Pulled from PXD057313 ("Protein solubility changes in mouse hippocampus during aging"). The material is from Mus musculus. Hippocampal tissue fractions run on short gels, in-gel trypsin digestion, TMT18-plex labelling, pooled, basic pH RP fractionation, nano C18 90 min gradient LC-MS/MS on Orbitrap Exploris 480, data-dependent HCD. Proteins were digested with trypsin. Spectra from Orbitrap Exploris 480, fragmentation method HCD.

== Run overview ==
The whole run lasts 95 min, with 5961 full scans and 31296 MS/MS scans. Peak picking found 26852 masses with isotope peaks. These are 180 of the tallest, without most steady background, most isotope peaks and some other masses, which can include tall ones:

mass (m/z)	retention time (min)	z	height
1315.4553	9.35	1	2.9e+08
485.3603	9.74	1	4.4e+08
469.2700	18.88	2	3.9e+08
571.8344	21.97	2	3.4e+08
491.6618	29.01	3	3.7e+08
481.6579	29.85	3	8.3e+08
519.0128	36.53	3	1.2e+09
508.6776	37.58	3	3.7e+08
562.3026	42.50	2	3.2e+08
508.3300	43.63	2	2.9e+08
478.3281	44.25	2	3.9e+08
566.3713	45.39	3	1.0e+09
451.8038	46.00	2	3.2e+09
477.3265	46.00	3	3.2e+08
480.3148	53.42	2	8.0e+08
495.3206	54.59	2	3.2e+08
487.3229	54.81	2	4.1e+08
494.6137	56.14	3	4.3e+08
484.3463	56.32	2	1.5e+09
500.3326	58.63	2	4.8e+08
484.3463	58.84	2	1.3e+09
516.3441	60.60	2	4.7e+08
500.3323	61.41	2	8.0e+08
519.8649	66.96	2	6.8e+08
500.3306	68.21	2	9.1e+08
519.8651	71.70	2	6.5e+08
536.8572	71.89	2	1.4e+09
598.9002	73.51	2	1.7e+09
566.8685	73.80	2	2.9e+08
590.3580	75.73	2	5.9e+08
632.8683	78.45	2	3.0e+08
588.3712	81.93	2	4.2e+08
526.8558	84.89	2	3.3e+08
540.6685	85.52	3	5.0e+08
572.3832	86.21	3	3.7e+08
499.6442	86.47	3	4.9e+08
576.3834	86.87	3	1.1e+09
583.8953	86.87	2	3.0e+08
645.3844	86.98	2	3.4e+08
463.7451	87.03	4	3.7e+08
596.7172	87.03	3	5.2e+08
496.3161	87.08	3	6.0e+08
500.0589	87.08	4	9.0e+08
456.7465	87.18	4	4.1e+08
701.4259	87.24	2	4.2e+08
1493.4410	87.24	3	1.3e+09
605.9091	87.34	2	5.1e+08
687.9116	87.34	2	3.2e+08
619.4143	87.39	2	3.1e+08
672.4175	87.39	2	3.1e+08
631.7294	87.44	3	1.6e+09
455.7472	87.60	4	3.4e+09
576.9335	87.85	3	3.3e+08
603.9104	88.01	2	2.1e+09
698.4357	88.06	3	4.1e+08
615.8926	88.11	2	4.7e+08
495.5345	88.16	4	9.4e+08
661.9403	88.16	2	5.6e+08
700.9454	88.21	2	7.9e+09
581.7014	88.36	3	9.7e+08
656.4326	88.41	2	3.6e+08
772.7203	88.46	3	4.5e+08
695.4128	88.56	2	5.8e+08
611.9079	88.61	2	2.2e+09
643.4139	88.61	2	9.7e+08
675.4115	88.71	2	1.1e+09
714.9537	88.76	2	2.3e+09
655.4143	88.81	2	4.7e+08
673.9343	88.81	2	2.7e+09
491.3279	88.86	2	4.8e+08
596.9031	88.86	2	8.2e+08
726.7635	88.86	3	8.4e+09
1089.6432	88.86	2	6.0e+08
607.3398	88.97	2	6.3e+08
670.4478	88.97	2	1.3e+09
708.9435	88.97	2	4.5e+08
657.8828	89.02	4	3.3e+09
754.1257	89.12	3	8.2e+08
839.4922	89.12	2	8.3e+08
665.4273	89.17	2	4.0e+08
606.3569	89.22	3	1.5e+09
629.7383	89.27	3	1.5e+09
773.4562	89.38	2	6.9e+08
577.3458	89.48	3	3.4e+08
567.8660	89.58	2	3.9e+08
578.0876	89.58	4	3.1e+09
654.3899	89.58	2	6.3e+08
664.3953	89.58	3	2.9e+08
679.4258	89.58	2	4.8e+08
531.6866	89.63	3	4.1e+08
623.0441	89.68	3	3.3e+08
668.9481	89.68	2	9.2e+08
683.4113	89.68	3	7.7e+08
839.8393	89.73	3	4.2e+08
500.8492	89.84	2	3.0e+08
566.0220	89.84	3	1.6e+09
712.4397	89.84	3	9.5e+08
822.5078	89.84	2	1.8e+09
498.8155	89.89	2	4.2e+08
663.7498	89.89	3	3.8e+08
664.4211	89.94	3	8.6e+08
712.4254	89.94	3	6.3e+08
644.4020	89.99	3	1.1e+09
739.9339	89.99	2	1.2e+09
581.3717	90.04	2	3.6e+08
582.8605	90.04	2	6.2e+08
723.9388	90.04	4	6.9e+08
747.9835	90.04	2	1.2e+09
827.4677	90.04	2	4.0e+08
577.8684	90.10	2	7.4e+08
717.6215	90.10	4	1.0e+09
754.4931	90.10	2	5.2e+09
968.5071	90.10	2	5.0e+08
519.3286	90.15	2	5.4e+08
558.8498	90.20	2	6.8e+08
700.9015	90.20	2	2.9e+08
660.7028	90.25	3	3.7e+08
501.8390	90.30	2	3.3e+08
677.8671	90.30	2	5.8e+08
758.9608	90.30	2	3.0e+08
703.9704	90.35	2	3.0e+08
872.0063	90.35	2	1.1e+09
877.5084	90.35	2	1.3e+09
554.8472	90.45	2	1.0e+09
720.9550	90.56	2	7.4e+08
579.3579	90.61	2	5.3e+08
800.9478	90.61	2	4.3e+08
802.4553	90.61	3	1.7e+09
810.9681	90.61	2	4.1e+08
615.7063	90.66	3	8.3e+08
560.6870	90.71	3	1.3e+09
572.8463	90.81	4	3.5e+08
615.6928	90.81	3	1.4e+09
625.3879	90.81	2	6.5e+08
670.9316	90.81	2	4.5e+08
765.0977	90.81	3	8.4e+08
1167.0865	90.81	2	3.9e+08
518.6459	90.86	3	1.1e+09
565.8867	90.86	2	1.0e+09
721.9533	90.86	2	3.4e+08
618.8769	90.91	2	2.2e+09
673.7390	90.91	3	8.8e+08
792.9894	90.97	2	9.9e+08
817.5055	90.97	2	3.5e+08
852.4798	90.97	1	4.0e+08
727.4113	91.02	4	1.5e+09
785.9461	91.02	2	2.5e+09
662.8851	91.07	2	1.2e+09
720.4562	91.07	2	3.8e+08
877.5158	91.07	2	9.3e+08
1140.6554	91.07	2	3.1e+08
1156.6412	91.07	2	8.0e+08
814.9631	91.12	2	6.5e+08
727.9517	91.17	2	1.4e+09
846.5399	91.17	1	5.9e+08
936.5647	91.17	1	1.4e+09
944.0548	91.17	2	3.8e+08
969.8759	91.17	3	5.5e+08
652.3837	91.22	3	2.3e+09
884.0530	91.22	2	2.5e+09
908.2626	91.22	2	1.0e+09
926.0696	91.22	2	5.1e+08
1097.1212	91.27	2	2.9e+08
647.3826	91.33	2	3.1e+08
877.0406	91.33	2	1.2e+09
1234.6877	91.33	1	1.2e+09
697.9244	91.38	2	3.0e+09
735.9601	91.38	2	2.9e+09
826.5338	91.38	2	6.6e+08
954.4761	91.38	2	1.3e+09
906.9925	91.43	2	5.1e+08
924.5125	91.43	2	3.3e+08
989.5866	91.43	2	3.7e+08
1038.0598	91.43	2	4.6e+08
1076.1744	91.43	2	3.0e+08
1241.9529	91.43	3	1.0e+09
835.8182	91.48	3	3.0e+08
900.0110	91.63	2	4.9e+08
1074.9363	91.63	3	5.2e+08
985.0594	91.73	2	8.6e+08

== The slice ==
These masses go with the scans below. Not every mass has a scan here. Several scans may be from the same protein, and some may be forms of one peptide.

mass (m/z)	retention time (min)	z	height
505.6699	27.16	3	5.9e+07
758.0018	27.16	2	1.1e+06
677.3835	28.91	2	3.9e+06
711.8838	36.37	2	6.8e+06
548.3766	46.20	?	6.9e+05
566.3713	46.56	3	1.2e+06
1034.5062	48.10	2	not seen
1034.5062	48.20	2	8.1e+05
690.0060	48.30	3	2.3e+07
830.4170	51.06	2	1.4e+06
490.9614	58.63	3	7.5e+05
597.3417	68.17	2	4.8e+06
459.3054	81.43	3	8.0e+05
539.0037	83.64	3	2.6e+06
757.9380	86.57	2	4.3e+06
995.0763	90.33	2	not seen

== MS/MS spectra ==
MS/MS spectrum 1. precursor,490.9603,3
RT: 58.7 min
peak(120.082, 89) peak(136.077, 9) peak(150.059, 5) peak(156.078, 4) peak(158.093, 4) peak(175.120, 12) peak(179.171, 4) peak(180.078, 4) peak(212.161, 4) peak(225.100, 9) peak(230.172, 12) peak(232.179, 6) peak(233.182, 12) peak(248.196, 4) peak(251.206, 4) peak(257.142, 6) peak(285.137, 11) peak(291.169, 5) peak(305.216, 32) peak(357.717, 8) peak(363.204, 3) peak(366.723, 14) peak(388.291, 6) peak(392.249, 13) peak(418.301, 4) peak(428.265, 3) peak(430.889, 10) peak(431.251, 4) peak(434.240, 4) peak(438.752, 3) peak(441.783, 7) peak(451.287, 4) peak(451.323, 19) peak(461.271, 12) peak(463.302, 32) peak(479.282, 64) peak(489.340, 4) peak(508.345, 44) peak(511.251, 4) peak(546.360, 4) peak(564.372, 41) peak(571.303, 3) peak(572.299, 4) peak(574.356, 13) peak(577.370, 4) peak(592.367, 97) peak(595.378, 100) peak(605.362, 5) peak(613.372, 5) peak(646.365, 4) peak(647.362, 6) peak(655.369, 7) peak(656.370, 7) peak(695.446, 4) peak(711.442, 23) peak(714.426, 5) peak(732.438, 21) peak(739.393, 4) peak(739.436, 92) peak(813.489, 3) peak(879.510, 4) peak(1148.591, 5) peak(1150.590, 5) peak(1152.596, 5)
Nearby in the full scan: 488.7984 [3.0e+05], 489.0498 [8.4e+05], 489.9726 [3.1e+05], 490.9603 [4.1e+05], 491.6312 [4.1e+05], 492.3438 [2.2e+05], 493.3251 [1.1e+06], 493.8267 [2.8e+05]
Peak identities: y1 at 451.323, y2 at 508.345, y3 at 595.378, y4 at 732.438, y4(2+) at 366.723, y5 at 879.510, b1 at 392.249, b2 at 479.282, b3 at 592.367, b4 at 739.436, b5(2+) at 438.752, y3-H2O at 577.370, y4-H2O at 714.426, y4-H2O(2+) at 357.717, y5-H2O(2+) at 431.251, b2-H2O at 461.271, b3-H2O at 574.356, a2 at 451.287, a3 at 564.372, a4 at 711.442, int HS at 225.100, int FH-CO at 257.142, int FH at 285.137, imm. F at 120.082, whole tag at 305.216
Top candidate: [+304.2071]-SSIFHSGK[+304.2071]
Confidence: firm, 99%
Other possibilities: none
Protein: Vasculin (Gpbp1, Q6NXH3)

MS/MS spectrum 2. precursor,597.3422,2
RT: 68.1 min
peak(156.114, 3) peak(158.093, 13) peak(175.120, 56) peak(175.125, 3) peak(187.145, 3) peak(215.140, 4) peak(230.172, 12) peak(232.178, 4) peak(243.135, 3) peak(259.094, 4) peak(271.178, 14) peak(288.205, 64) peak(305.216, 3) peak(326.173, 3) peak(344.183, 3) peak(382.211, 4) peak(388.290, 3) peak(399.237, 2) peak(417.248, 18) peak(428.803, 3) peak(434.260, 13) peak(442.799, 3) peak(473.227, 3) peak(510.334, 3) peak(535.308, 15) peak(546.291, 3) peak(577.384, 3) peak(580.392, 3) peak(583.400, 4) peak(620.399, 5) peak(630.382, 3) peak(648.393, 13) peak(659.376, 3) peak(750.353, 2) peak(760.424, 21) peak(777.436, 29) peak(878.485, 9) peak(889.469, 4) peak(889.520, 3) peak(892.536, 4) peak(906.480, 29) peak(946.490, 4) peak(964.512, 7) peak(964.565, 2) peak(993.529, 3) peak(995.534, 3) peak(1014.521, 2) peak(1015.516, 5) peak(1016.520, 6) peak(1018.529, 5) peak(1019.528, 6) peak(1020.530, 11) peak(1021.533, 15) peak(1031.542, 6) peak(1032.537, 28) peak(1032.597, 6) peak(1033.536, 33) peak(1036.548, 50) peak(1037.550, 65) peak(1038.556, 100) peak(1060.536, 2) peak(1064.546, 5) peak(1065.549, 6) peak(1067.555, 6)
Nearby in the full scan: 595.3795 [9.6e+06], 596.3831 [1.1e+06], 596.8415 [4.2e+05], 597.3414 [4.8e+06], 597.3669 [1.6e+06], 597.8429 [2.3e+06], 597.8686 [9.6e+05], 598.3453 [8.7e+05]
Peak identities: y1 at 175.120, y2 at 288.205, y3 at 417.248, y4 at 546.291, y5 at 659.376, y6 at 760.424, b1 at 434.260, b2 at 535.308, b3 at 648.393, b4 at 777.436, b5 at 906.480, y1-NH3 at 158.093, y2-NH3 at 271.178, y3-H2O at 399.237, b3-H2O at 630.382, a3 at 620.399, a5 at 878.485, int TIE-H2O at 326.173, int TIE at 344.183, int TIEE at 473.227, whole tag at 305.216
Top candidate: [+304.2071]-ETIEELR
Confidence: firm, 99%
Other possibilities: none
Protein: Protein Hook homolog 3 (Hook3, Q8BUK6)

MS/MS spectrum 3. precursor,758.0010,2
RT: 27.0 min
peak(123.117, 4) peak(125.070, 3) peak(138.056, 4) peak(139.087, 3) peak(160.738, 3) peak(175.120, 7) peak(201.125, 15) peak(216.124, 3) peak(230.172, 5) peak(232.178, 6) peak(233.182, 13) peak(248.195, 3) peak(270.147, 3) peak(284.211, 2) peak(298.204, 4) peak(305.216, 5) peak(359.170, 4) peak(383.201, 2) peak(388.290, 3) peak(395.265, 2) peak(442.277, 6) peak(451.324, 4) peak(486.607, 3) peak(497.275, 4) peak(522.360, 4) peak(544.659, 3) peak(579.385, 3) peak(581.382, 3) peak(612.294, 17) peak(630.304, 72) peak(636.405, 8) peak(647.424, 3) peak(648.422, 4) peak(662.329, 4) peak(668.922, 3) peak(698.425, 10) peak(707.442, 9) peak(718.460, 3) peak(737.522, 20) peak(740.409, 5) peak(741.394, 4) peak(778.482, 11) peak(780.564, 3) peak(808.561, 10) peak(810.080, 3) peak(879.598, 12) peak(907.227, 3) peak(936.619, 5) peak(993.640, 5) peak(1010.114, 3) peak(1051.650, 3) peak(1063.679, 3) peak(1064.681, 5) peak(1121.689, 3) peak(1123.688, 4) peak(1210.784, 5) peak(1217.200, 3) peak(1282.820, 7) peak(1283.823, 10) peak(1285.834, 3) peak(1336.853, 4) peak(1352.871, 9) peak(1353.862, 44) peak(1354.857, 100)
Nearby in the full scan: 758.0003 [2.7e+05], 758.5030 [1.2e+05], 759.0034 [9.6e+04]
Peak identities: y1 at 451.324, y2 at 522.360, y3 at 579.385, y4 at 636.405, y5 at 707.442, y6 at 778.482, b1 at 737.522, b2 at 808.561, b3 at 879.598, b4 at 936.619, b5 at 993.640, b6 at 1064.681, a2 at 780.564, whole tag at 305.216
Top candidate: [+304.2071]-K[+304.2071]AAGGAK[+304.2071]
Confidence: firm, 99%
Other possibilities: none
Protein: Histone H1.4 (H1-4, P43274)

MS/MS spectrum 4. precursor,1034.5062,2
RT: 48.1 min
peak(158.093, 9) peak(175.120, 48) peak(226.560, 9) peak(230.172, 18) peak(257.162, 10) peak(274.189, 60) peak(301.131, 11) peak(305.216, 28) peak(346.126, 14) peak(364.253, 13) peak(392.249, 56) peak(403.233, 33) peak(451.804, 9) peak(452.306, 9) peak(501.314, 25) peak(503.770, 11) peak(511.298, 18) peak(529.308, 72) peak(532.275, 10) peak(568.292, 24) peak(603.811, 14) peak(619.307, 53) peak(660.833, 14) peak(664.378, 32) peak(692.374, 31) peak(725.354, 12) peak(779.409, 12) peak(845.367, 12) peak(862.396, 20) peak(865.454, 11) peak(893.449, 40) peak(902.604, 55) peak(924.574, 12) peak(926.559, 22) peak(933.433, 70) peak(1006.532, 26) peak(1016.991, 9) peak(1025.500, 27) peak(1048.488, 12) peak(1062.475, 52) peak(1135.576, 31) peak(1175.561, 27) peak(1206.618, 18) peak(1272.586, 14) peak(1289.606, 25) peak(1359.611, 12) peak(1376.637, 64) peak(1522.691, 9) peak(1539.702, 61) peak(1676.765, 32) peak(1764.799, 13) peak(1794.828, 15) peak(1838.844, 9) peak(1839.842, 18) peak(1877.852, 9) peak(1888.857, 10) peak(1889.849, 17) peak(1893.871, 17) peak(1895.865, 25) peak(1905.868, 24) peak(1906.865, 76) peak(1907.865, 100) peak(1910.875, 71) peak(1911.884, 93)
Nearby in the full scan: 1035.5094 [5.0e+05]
Peak identities: y1 at 175.120, y2 at 274.189, y3 at 403.233, y4 at 532.275, y5 at 619.307, y7 at 862.396, y8 at 933.433, y9 at 1062.475, y10 at 1175.561, y11 at 1289.606, y12 at 1376.637, y13 at 1539.702, y14 at 1676.765, b1 at 392.249, b2 at 529.308, b3 at 692.374, b4 at 779.409, b5 at 893.449, b6 at 1006.532, b7 at 1135.576, b7(2+) at 568.292, b8 at 1206.618, b8(2+) at 603.811, b9(2+) at 660.833, b10(2+) at 725.354, b13 at 1794.828, y1-NH3 at 158.093, y2-NH3 at 257.162, y7-NH3 at 845.367, y11-NH3 at 1272.586, y12-NH3 at 1359.611, b2-H2O at 511.298, a1 at 364.253, a2 at 501.314, a3 at 664.378, a5 at 865.454, p-H2O(2+) at 1025.500, int HY at 301.131, int ESE at 346.126, whole tag at 305.216
Top candidate: [+304.2071]-SHYSNIEANESEEVR
Confidence: firm, 99%
Other possibilities: none
Protein: Calpain small subunit 1 (Capns1, O88456)

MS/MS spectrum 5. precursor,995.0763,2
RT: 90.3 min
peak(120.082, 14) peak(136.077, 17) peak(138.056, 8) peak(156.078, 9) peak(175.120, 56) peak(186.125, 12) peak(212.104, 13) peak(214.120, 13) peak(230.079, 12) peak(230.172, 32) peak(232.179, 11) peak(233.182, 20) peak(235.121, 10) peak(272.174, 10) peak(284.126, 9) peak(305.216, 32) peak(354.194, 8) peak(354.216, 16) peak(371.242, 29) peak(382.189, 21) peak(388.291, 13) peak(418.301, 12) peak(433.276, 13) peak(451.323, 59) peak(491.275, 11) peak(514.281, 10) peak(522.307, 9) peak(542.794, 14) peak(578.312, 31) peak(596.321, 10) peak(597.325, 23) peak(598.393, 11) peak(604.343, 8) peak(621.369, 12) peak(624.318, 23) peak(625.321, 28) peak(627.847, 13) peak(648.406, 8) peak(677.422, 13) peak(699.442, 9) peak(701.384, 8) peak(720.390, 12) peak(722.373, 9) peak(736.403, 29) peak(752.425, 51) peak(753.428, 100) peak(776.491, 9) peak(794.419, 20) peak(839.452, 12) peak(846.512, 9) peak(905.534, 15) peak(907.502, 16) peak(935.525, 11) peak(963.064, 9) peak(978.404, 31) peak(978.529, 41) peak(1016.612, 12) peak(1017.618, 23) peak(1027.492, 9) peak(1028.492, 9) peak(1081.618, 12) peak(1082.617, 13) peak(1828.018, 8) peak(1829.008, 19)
Peak identities: y1 at 451.323, y2 at 598.393, y3 at 699.442, y4 at 846.512, b4 at 677.422, b5 at 776.491, b6 at 905.534, imm. F at 120.082, whole tag at 305.216
Top candidate: [+304.2071]-TTGIVETHFTFK[+304.2071]
Confidence: good, 90%
Other possibilities: none
Protein: Guanine nucleotide-binding protein G(i) subunit alpha-3 (Gnai3, Q9DC51) (or a close relative)

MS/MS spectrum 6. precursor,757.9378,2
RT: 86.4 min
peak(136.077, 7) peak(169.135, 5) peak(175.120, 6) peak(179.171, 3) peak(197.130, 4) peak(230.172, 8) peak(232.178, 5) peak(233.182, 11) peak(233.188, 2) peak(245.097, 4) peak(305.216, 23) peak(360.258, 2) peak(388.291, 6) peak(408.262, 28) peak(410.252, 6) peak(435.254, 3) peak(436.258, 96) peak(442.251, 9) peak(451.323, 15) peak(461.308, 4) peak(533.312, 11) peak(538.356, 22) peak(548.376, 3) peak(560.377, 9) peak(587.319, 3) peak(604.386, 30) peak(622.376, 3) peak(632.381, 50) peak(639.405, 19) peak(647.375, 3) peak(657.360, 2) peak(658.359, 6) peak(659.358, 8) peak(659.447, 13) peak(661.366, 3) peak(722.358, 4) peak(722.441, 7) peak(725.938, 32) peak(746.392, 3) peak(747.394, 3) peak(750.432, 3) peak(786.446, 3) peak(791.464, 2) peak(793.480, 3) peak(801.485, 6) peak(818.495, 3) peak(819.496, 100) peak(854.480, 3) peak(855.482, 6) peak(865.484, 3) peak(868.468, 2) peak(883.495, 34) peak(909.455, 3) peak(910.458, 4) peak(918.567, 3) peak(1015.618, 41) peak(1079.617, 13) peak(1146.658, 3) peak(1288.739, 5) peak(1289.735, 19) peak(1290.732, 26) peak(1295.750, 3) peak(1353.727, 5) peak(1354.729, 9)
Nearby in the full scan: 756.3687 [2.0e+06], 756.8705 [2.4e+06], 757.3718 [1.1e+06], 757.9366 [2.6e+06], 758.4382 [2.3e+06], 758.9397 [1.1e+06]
Peak identities: y1 at 451.323, y2 at 538.356, y3 at 639.405, y4 at 786.446, y5 at 883.495, y5(2+) at 442.251, y7 at 1079.617, b1 at 436.258, b2 at 533.312, b3 at 632.381, y3-NH3 at 622.376, y4-CH4SO at 722.441, y5-CH4SO at 819.496, y5-H2O at 865.484, y5-CH4SO(2+) at 410.252, y6-CH4SO at 918.567, y7-CH4SO at 1015.618, a1 at 408.262, a3 at 604.386, p-CH4SO(2+) at 725.938, int PV-CO at 169.135, int PV at 197.130, int PM[+15.9949] at 245.097, whole tag at 305.216
Top candidate: [+304.2071]-MPVPM[+15.9949]TSK[+304.2071]
Confidence: firm, 99%
Other possibilities: none
Protein: Sickle tail protein (Skt, A2AQ25)

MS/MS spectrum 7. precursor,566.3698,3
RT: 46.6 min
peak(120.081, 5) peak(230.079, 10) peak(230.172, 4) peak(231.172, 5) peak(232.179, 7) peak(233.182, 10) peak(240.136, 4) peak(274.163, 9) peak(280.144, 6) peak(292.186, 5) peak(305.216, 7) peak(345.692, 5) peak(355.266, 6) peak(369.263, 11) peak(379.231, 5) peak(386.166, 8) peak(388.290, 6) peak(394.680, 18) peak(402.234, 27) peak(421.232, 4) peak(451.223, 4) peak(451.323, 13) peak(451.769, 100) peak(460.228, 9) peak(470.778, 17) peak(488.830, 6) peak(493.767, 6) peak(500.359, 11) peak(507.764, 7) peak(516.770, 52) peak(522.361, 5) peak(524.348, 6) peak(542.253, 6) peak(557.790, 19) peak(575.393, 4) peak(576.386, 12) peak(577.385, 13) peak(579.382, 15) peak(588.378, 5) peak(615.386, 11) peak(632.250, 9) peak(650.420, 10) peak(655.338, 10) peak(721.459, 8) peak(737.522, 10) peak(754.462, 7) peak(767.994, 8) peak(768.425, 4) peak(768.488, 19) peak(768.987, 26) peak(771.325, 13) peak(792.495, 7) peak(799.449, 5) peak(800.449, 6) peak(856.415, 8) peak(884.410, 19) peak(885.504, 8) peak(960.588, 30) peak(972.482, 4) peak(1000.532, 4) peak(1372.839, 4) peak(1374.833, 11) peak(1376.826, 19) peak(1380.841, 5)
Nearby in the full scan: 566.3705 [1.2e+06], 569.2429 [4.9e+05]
Peak identities: y1 at 451.323, y2 at 522.361, y3 at 579.382, y4 at 650.420, y5 at 721.459, y6 at 792.495, y8 at 960.588, b1 at 737.522, b1(2+) at 369.263, b4(2+) at 488.830, b5(2+) at 524.348, b7(2+) at 588.378, b8-NH3(2+) at 615.386, whole tag at 305.216
Top candidate: [+304.2071]-K[+304.2071]PAAAAGAK[+304.2071]
Confidence: firm, 99%
Other possibilities: none
Protein: Histone H1.4 (H1-4, P43274) (or a close relative)

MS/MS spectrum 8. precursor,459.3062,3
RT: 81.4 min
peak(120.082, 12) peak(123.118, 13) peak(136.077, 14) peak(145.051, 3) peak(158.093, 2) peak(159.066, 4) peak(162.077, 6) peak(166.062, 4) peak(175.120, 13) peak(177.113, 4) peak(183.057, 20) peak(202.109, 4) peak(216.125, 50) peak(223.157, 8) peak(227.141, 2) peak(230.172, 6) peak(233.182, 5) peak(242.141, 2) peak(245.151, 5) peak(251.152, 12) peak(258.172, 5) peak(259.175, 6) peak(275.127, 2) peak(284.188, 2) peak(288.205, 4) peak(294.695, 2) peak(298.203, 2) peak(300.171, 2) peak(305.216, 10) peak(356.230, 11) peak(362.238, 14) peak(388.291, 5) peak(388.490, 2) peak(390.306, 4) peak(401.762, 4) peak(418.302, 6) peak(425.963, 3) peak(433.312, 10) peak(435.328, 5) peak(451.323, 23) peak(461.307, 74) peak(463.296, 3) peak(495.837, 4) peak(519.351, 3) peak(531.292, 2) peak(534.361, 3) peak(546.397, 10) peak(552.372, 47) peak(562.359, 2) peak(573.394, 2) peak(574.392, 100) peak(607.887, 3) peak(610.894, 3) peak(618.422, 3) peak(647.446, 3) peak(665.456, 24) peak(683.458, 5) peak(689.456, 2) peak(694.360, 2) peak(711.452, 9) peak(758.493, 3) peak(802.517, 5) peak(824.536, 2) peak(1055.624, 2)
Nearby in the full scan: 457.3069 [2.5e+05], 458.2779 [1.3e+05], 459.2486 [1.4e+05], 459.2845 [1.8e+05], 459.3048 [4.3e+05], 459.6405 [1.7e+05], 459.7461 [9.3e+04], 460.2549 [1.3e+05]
Peak identities: y1 at 451.323, y2 at 552.372, y3 at 665.456, y4 at 802.517, y4(2+) at 401.762, b1 at 362.238, b2 at 461.307, b3 at 574.392, b4 at 711.452, b4(2+) at 356.230, b5 at 824.536, b6(2+) at 463.296, y2-H2O at 534.361, y3-H2O at 647.446, a2 at 433.312, a3 at 546.397, a4 at 683.458, int IH-CO at 223.157, int IH at 251.152, whole tag at 305.216
Top candidate: [+304.2071]-GVIHLTK[+304.2071]
Confidence: firm, 99%
Other possibilities: none
Protein: F-box/LRR-repeat protein 17 (Fbxl17, Q9QZN1)

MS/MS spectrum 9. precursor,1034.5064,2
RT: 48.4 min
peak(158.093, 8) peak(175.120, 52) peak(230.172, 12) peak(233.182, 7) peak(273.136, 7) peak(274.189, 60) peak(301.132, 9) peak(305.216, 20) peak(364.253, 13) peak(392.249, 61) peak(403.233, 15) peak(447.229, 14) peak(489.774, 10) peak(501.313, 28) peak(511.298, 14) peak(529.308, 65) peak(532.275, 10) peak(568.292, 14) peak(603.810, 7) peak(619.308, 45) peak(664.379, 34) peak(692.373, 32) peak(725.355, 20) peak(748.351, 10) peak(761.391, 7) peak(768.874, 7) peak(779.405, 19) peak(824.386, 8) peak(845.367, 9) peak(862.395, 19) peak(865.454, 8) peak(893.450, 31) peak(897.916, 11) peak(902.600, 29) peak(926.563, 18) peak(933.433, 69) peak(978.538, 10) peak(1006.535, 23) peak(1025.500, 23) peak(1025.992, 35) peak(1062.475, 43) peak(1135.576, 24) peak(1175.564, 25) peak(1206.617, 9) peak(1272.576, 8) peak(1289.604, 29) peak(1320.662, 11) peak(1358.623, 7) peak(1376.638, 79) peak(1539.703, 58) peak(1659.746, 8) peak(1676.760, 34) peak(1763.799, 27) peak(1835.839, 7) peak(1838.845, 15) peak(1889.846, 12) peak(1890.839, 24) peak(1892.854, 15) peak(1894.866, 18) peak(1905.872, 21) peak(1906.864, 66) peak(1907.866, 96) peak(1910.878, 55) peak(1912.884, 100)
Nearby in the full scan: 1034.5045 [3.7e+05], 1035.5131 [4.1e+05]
Same precursor as scan 4 and at about the same time. The peaks in common include that scan's y7, y8, y9, y10, y11, y12, y13 and y14.
Peak identities: y1 at 175.120, y2 at 274.189, y3 at 403.233, y4 at 532.275, y5 at 619.308, y6 at 748.351, y7 at 862.395, y8 at 933.433, y9 at 1062.475, y10 at 1175.564, y11 at 1289.604, y12 at 1376.638, y13 at 1539.703, y14 at 1676.760, b1 at 392.249, b2 at 529.308, b3 at 692.373, b4 at 779.405, b5 at 893.450, b6 at 1006.535, b7 at 1135.576, b7(2+) at 568.292, b8 at 1206.617, b8(2+) at 603.810, b9 at 1320.662, b10(2+) at 725.355, b11(2+) at 768.874, b13(2+) at 897.916, y1-NH3 at 158.093, y7-NH3 at 845.367, y11-NH3 at 1272.576, y12-H2O at 1358.623, y14-NH3 at 1659.746, b2-H2O at 511.298, b4-H2O at 761.391, b12-H2O(2+) at 824.386, a1 at 364.253, a2 at 501.313, a3 at 664.379, a5 at 865.454, a6 at 978.538, p-H2O(2+) at 1025.500, p-NH3(2+) at 1025.992, int HY-CO at 273.136, int HY at 301.132, whole tag at 305.216
Top candidate: [+304.2071]-SHYSNIEANESEEVR
Confidence: firm, 99%
Other possibilities: none
Protein: Calpain small subunit 1 (Capns1, O88456)

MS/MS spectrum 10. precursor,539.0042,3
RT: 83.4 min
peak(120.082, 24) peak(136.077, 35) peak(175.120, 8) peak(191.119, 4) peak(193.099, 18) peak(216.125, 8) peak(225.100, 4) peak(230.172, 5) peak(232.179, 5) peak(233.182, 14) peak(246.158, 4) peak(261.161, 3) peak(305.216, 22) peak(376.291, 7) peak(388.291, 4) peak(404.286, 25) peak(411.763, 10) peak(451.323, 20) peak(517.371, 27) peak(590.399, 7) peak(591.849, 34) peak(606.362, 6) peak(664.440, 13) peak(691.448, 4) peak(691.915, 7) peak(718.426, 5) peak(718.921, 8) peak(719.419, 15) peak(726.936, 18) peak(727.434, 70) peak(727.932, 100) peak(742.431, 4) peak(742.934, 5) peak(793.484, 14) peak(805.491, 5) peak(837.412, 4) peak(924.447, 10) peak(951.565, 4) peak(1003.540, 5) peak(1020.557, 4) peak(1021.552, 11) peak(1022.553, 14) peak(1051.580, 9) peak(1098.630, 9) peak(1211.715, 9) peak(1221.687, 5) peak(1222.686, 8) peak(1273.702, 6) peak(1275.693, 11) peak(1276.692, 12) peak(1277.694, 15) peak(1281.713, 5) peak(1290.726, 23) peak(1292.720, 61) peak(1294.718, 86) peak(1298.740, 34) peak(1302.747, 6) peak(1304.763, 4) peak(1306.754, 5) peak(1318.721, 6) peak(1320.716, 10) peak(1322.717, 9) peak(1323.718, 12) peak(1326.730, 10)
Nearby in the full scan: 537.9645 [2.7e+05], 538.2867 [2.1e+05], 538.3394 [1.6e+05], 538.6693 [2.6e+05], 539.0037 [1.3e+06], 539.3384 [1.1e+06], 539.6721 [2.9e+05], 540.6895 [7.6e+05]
Peak identities: y1 at 451.323, y4(2+) at 411.763, y5 at 951.565, y6 at 1098.630, y7 at 1211.715, y7(2+) at 606.362, b1 at 404.286, b2 at 517.371, b3 at 664.440, b4 at 793.484, y2-NH3 at 590.399, y3-NH3 at 691.448, y4-NH3 at 805.491, a1 at 376.291, imm. F at 120.082, whole tag at 305.216
Top candidate: [+304.2071]-VIFENTRK[+304.2071]
Confidence: firm, 99%
Other possibilities: none
Protein: Rho GTPase-activating protein 39 (Arhgap39, P59281)

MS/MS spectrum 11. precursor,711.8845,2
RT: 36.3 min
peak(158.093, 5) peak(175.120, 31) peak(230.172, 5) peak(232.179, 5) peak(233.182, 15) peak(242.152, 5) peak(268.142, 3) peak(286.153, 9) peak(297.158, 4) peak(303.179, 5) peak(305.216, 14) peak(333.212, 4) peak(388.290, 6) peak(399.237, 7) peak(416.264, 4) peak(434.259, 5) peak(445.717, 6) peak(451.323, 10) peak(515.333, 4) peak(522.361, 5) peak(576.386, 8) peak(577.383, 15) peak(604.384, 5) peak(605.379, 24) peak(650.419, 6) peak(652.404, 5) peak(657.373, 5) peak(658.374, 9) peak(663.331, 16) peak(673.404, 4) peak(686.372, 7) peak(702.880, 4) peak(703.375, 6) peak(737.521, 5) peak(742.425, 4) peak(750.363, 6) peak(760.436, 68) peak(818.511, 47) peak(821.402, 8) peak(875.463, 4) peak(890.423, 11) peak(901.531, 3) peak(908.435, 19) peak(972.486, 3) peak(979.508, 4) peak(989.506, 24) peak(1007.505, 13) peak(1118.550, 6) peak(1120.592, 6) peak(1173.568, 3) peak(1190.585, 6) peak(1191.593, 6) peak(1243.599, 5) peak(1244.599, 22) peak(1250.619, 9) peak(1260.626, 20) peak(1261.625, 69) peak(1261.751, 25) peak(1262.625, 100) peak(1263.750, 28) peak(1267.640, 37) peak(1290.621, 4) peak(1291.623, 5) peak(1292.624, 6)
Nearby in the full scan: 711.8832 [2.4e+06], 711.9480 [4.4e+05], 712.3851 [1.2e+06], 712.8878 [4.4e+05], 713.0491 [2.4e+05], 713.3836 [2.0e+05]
Peak identities: y1 at 175.120, y2 at 303.179, y3 at 416.264, y4 at 515.333, y6 at 673.404, y7 at 760.436, y8 at 875.463, y9 at 989.506, b1 at 434.259, b3 at 663.331, b4 at 750.363, b5 at 821.402, b6 at 908.435, b7 at 1007.505, b8 at 1120.592, y1-NH3 at 158.093, y2-NH3 at 286.153, y3-NH3 at 399.237, y7-H2O at 742.425, y9-NH3 at 972.486, b6-H2O at 890.423, a7 at 979.508, p-H2O(2+) at 702.880, p-NH3(2+) at 703.375, whole tag at 305.216
Top candidate: [+304.2071]-ENDSASVIQR
Confidence: firm, 99%
Other possibilities: none
Protein: NMDA receptor synaptonuclear signaling and neuronal migration factor (Nsmf, Q99NF2)

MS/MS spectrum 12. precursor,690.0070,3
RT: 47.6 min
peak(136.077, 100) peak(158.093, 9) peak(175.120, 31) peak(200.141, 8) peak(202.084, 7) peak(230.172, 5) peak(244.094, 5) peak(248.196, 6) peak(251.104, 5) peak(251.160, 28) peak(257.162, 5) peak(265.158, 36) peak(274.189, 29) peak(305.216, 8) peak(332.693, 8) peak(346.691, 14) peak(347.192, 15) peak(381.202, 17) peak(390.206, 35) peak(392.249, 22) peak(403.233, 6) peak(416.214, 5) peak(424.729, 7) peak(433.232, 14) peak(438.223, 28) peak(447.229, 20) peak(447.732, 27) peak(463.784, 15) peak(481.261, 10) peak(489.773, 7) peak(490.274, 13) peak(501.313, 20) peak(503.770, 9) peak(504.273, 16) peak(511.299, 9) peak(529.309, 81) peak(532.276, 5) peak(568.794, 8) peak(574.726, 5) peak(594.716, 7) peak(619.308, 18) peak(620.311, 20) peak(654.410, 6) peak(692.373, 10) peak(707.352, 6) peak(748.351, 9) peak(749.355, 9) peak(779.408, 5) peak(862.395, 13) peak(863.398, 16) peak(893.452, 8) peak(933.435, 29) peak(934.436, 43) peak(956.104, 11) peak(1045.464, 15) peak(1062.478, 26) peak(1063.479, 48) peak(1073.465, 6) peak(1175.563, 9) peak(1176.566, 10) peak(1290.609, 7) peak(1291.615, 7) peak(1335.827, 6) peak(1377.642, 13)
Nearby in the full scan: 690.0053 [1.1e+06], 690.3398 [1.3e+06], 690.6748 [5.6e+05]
Same neutral mass as scan 9, in a different charge state. Shared peaks include scan 9's y3, y4, y5, y6, y7, y8, y9 and y10.
Peak identities: y1 at 175.120, y2 at 274.189, y3 at 403.233, y4 at 532.276, y5 at 619.308, y6 at 748.351, y7 at 862.395, y8 at 933.435, y9 at 1062.478, y10 at 1175.563, b1 at 392.249, b2 at 529.309, b2(2+) at 265.158, b3 at 692.373, b3(2+) at 346.691, b4 at 779.408, b4(2+) at 390.206, b5 at 893.452, b5(2+) at 447.229, b6(2+) at 503.770, y1-NH3 at 158.093, y2-NH3 at 257.162, b2-H2O at 511.299, b4-H2O(2+) at 381.202, b5-H2O(2+) at 438.223, a2 at 501.313, int SN at 202.084, int NE at 244.094, int YS at 251.104, imm. Y at 136.077, whole tag at 305.216, y10 iso1 at 1176.566
Top candidate: [+304.2071]-SHYSNIEANESEEVR
Confidence: firm, 99%
Other possibilities: none
Protein: Calpain small subunit 1 (Capns1, O88456)

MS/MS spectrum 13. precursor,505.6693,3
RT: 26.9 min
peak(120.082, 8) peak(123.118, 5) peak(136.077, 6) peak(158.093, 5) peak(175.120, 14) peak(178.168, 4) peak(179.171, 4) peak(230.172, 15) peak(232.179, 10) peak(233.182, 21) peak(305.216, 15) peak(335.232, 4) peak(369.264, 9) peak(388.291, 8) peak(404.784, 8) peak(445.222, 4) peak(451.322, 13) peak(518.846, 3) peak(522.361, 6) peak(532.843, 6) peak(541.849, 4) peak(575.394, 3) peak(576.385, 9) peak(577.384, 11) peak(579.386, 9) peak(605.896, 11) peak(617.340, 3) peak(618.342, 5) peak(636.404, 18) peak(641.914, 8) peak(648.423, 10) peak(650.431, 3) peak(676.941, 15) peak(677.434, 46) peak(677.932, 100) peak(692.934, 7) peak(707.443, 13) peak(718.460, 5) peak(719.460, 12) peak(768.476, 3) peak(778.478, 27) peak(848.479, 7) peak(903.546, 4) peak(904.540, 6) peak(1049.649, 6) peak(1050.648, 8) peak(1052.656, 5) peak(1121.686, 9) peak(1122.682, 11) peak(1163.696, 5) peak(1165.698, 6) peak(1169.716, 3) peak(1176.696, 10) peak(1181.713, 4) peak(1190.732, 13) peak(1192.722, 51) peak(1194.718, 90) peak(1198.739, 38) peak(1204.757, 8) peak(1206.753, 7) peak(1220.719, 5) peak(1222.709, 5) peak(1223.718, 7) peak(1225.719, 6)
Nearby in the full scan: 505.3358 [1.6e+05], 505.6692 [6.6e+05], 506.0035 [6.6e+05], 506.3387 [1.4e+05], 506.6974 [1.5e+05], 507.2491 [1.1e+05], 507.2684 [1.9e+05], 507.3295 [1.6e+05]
The same neutral mass as scan 3, at another charge and at about the same time. Shared peaks include scan 3's y1, y2, y3, y4, y5 and y6.
Peak identities: y1 at 451.322, y2 at 522.361, y3 at 579.386, y4 at 636.404, y5 at 707.443, y6 at 778.478, b1(2+) at 369.264, b2(2+) at 404.784, b6(2+) at 532.843, whole tag at 305.216
Top candidate: [+304.2071]-K[+304.2071]AAGGAK[+304.2071]
Confidence: good, 90%
Other possibilities: none
Protein: Histone H1.4 (H1-4, P43274)

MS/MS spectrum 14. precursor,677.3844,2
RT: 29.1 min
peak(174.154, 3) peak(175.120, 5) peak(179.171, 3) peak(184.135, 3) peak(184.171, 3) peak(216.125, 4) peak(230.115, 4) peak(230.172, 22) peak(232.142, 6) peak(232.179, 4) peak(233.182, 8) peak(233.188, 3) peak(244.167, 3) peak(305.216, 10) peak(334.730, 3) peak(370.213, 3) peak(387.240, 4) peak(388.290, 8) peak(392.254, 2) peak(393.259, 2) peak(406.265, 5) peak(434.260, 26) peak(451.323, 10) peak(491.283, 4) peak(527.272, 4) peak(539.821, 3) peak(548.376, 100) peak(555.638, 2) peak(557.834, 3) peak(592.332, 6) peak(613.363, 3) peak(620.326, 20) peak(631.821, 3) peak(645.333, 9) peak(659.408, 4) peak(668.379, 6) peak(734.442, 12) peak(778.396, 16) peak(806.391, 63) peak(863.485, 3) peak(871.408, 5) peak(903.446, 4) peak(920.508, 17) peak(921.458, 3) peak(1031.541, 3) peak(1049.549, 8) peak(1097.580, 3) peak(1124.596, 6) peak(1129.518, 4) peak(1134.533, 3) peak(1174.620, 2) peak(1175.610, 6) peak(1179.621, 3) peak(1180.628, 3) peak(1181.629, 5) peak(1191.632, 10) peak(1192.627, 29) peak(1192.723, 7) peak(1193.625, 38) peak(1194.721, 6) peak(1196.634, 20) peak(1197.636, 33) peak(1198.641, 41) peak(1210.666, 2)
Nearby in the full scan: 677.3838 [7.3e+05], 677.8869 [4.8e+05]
Peak identities: y1 at 451.323, y2 at 548.376, y4 at 734.442, y5 at 863.485, y6 at 920.508, b1 at 434.260, b2 at 491.283, b3 at 620.326, b5 at 806.391, b6 at 903.446, y3-H2O at 659.408, a1 at 406.265, a3 at 592.332, a5 at 778.396, p-H2O(2+) at 668.379, whole tag at 305.216
Top candidate: [+304.2071]-EGEGEPK[+304.2071]
Confidence: good, 90%
Other possibilities: none
Protein: C-Jun-amino-terminal kinase-interacting protein 3 (Mapk8ip3, Q9ESN9)

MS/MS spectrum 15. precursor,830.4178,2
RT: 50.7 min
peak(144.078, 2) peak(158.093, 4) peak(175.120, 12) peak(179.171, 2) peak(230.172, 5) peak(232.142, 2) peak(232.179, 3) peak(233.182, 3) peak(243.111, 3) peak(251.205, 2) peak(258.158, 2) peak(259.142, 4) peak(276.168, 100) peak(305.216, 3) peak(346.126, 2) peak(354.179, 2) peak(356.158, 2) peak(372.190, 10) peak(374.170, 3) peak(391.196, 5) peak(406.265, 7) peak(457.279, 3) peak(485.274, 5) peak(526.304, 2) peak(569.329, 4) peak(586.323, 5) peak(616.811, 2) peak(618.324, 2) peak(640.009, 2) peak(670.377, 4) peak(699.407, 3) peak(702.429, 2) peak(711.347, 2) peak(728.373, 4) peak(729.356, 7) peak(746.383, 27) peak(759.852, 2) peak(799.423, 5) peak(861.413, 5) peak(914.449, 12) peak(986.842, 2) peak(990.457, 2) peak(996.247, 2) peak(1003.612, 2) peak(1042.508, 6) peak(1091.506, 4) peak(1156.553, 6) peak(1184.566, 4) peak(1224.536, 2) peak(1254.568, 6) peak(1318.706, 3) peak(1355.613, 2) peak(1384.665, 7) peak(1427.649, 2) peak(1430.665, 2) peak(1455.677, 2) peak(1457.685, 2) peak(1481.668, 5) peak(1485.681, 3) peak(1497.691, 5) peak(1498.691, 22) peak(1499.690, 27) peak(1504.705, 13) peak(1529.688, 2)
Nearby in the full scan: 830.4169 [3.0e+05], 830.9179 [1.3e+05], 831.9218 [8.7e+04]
Peak identities: y1 at 175.120, y2 at 276.168, y3 at 391.196, y6 at 618.324, y7 at 746.383, y8 at 861.413, y9 at 990.457, y10 at 1091.506, y11 at 1254.568, b1 at 406.265, b2 at 569.329, b3 at 670.377, b4 at 799.423, b5 at 914.449, b6 at 1042.508, b8 at 1156.553, b10 at 1384.665, y1-NH3 at 158.093, y2-H2O at 258.158, y2-NH3 at 259.142, y3-NH3 at 374.170, y7-H2O at 728.373, y7-NH3 at 729.356, int QGG at 243.111, int TED at 346.126, whole tag at 305.216
Top candidate: [+304.2071]-TYTEDQGGIDTR
Confidence: firm, 99%
Other possibilities: none
Protein: Proline-rich coiled-coil 2B (Prrc2b, F8WHT3)

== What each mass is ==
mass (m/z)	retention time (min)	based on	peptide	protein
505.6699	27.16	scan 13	[+304.2071]-K[+304.2071]AAGGAK[+304.2071]	H1-4
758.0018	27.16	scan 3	[+304.2071]-K[+304.2071]AAGGAK[+304.2071]	H1-4
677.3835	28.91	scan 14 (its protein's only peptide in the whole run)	[+304.2071]-EGEGEPK[+304.2071]	Mapk8ip3 (rests on one peptide)
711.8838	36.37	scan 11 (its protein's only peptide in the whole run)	[+304.2071]-ENDSASVIQR	Nsmf (rests on one peptide)
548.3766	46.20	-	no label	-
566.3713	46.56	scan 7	[+304.2071]-K[+304.2071]PAAAAGAK[+304.2071]	H1-4 (or a close relative)
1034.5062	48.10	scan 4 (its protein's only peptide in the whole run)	[+304.2071]-SHYSNIEANESEEVR	Capns1 (rests on one peptide)
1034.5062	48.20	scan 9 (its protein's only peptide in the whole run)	[+304.2071]-SHYSNIEANESEEVR	Capns1 (rests on one peptide)
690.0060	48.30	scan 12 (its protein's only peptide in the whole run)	[+304.2071]-SHYSNIEANESEEVR	Capns1 (rests on one peptide)
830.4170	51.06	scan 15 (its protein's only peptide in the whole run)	[+304.2071]-TYTEDQGGIDTR	Prrc2b (rests on one peptide)
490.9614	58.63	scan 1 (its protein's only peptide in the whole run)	[+304.2071]-SSIFHSGK[+304.2071]	Gpbp1 (rests on one peptide)
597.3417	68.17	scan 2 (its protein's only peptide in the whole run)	[+304.2071]-ETIEELR	Hook3 (rests on one peptide)
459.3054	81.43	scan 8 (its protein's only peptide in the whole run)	[+304.2071]-GVIHLTK[+304.2071]	Fbxl17 (rests on one peptide)
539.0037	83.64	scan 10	[+304.2071]-VIFENTRK[+304.2071]	Arhgap39
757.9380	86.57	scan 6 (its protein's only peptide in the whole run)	[+304.2071]-MPVPM[+15.9949]TSK[+304.2071]	Skt (rests on one peptide)
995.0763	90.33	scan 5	[+304.2071]-TTGIVETHFTFK[+304.2071]	Gnai3 (or a close relative)

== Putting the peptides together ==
- Scans 3, 7 and 13: 2 peptides of Histone H1.4 (H1-4, P43274). These scans cover residues 26-32 and 160-168 of its 219 residues. 1 of the peptides could also come from a close relative.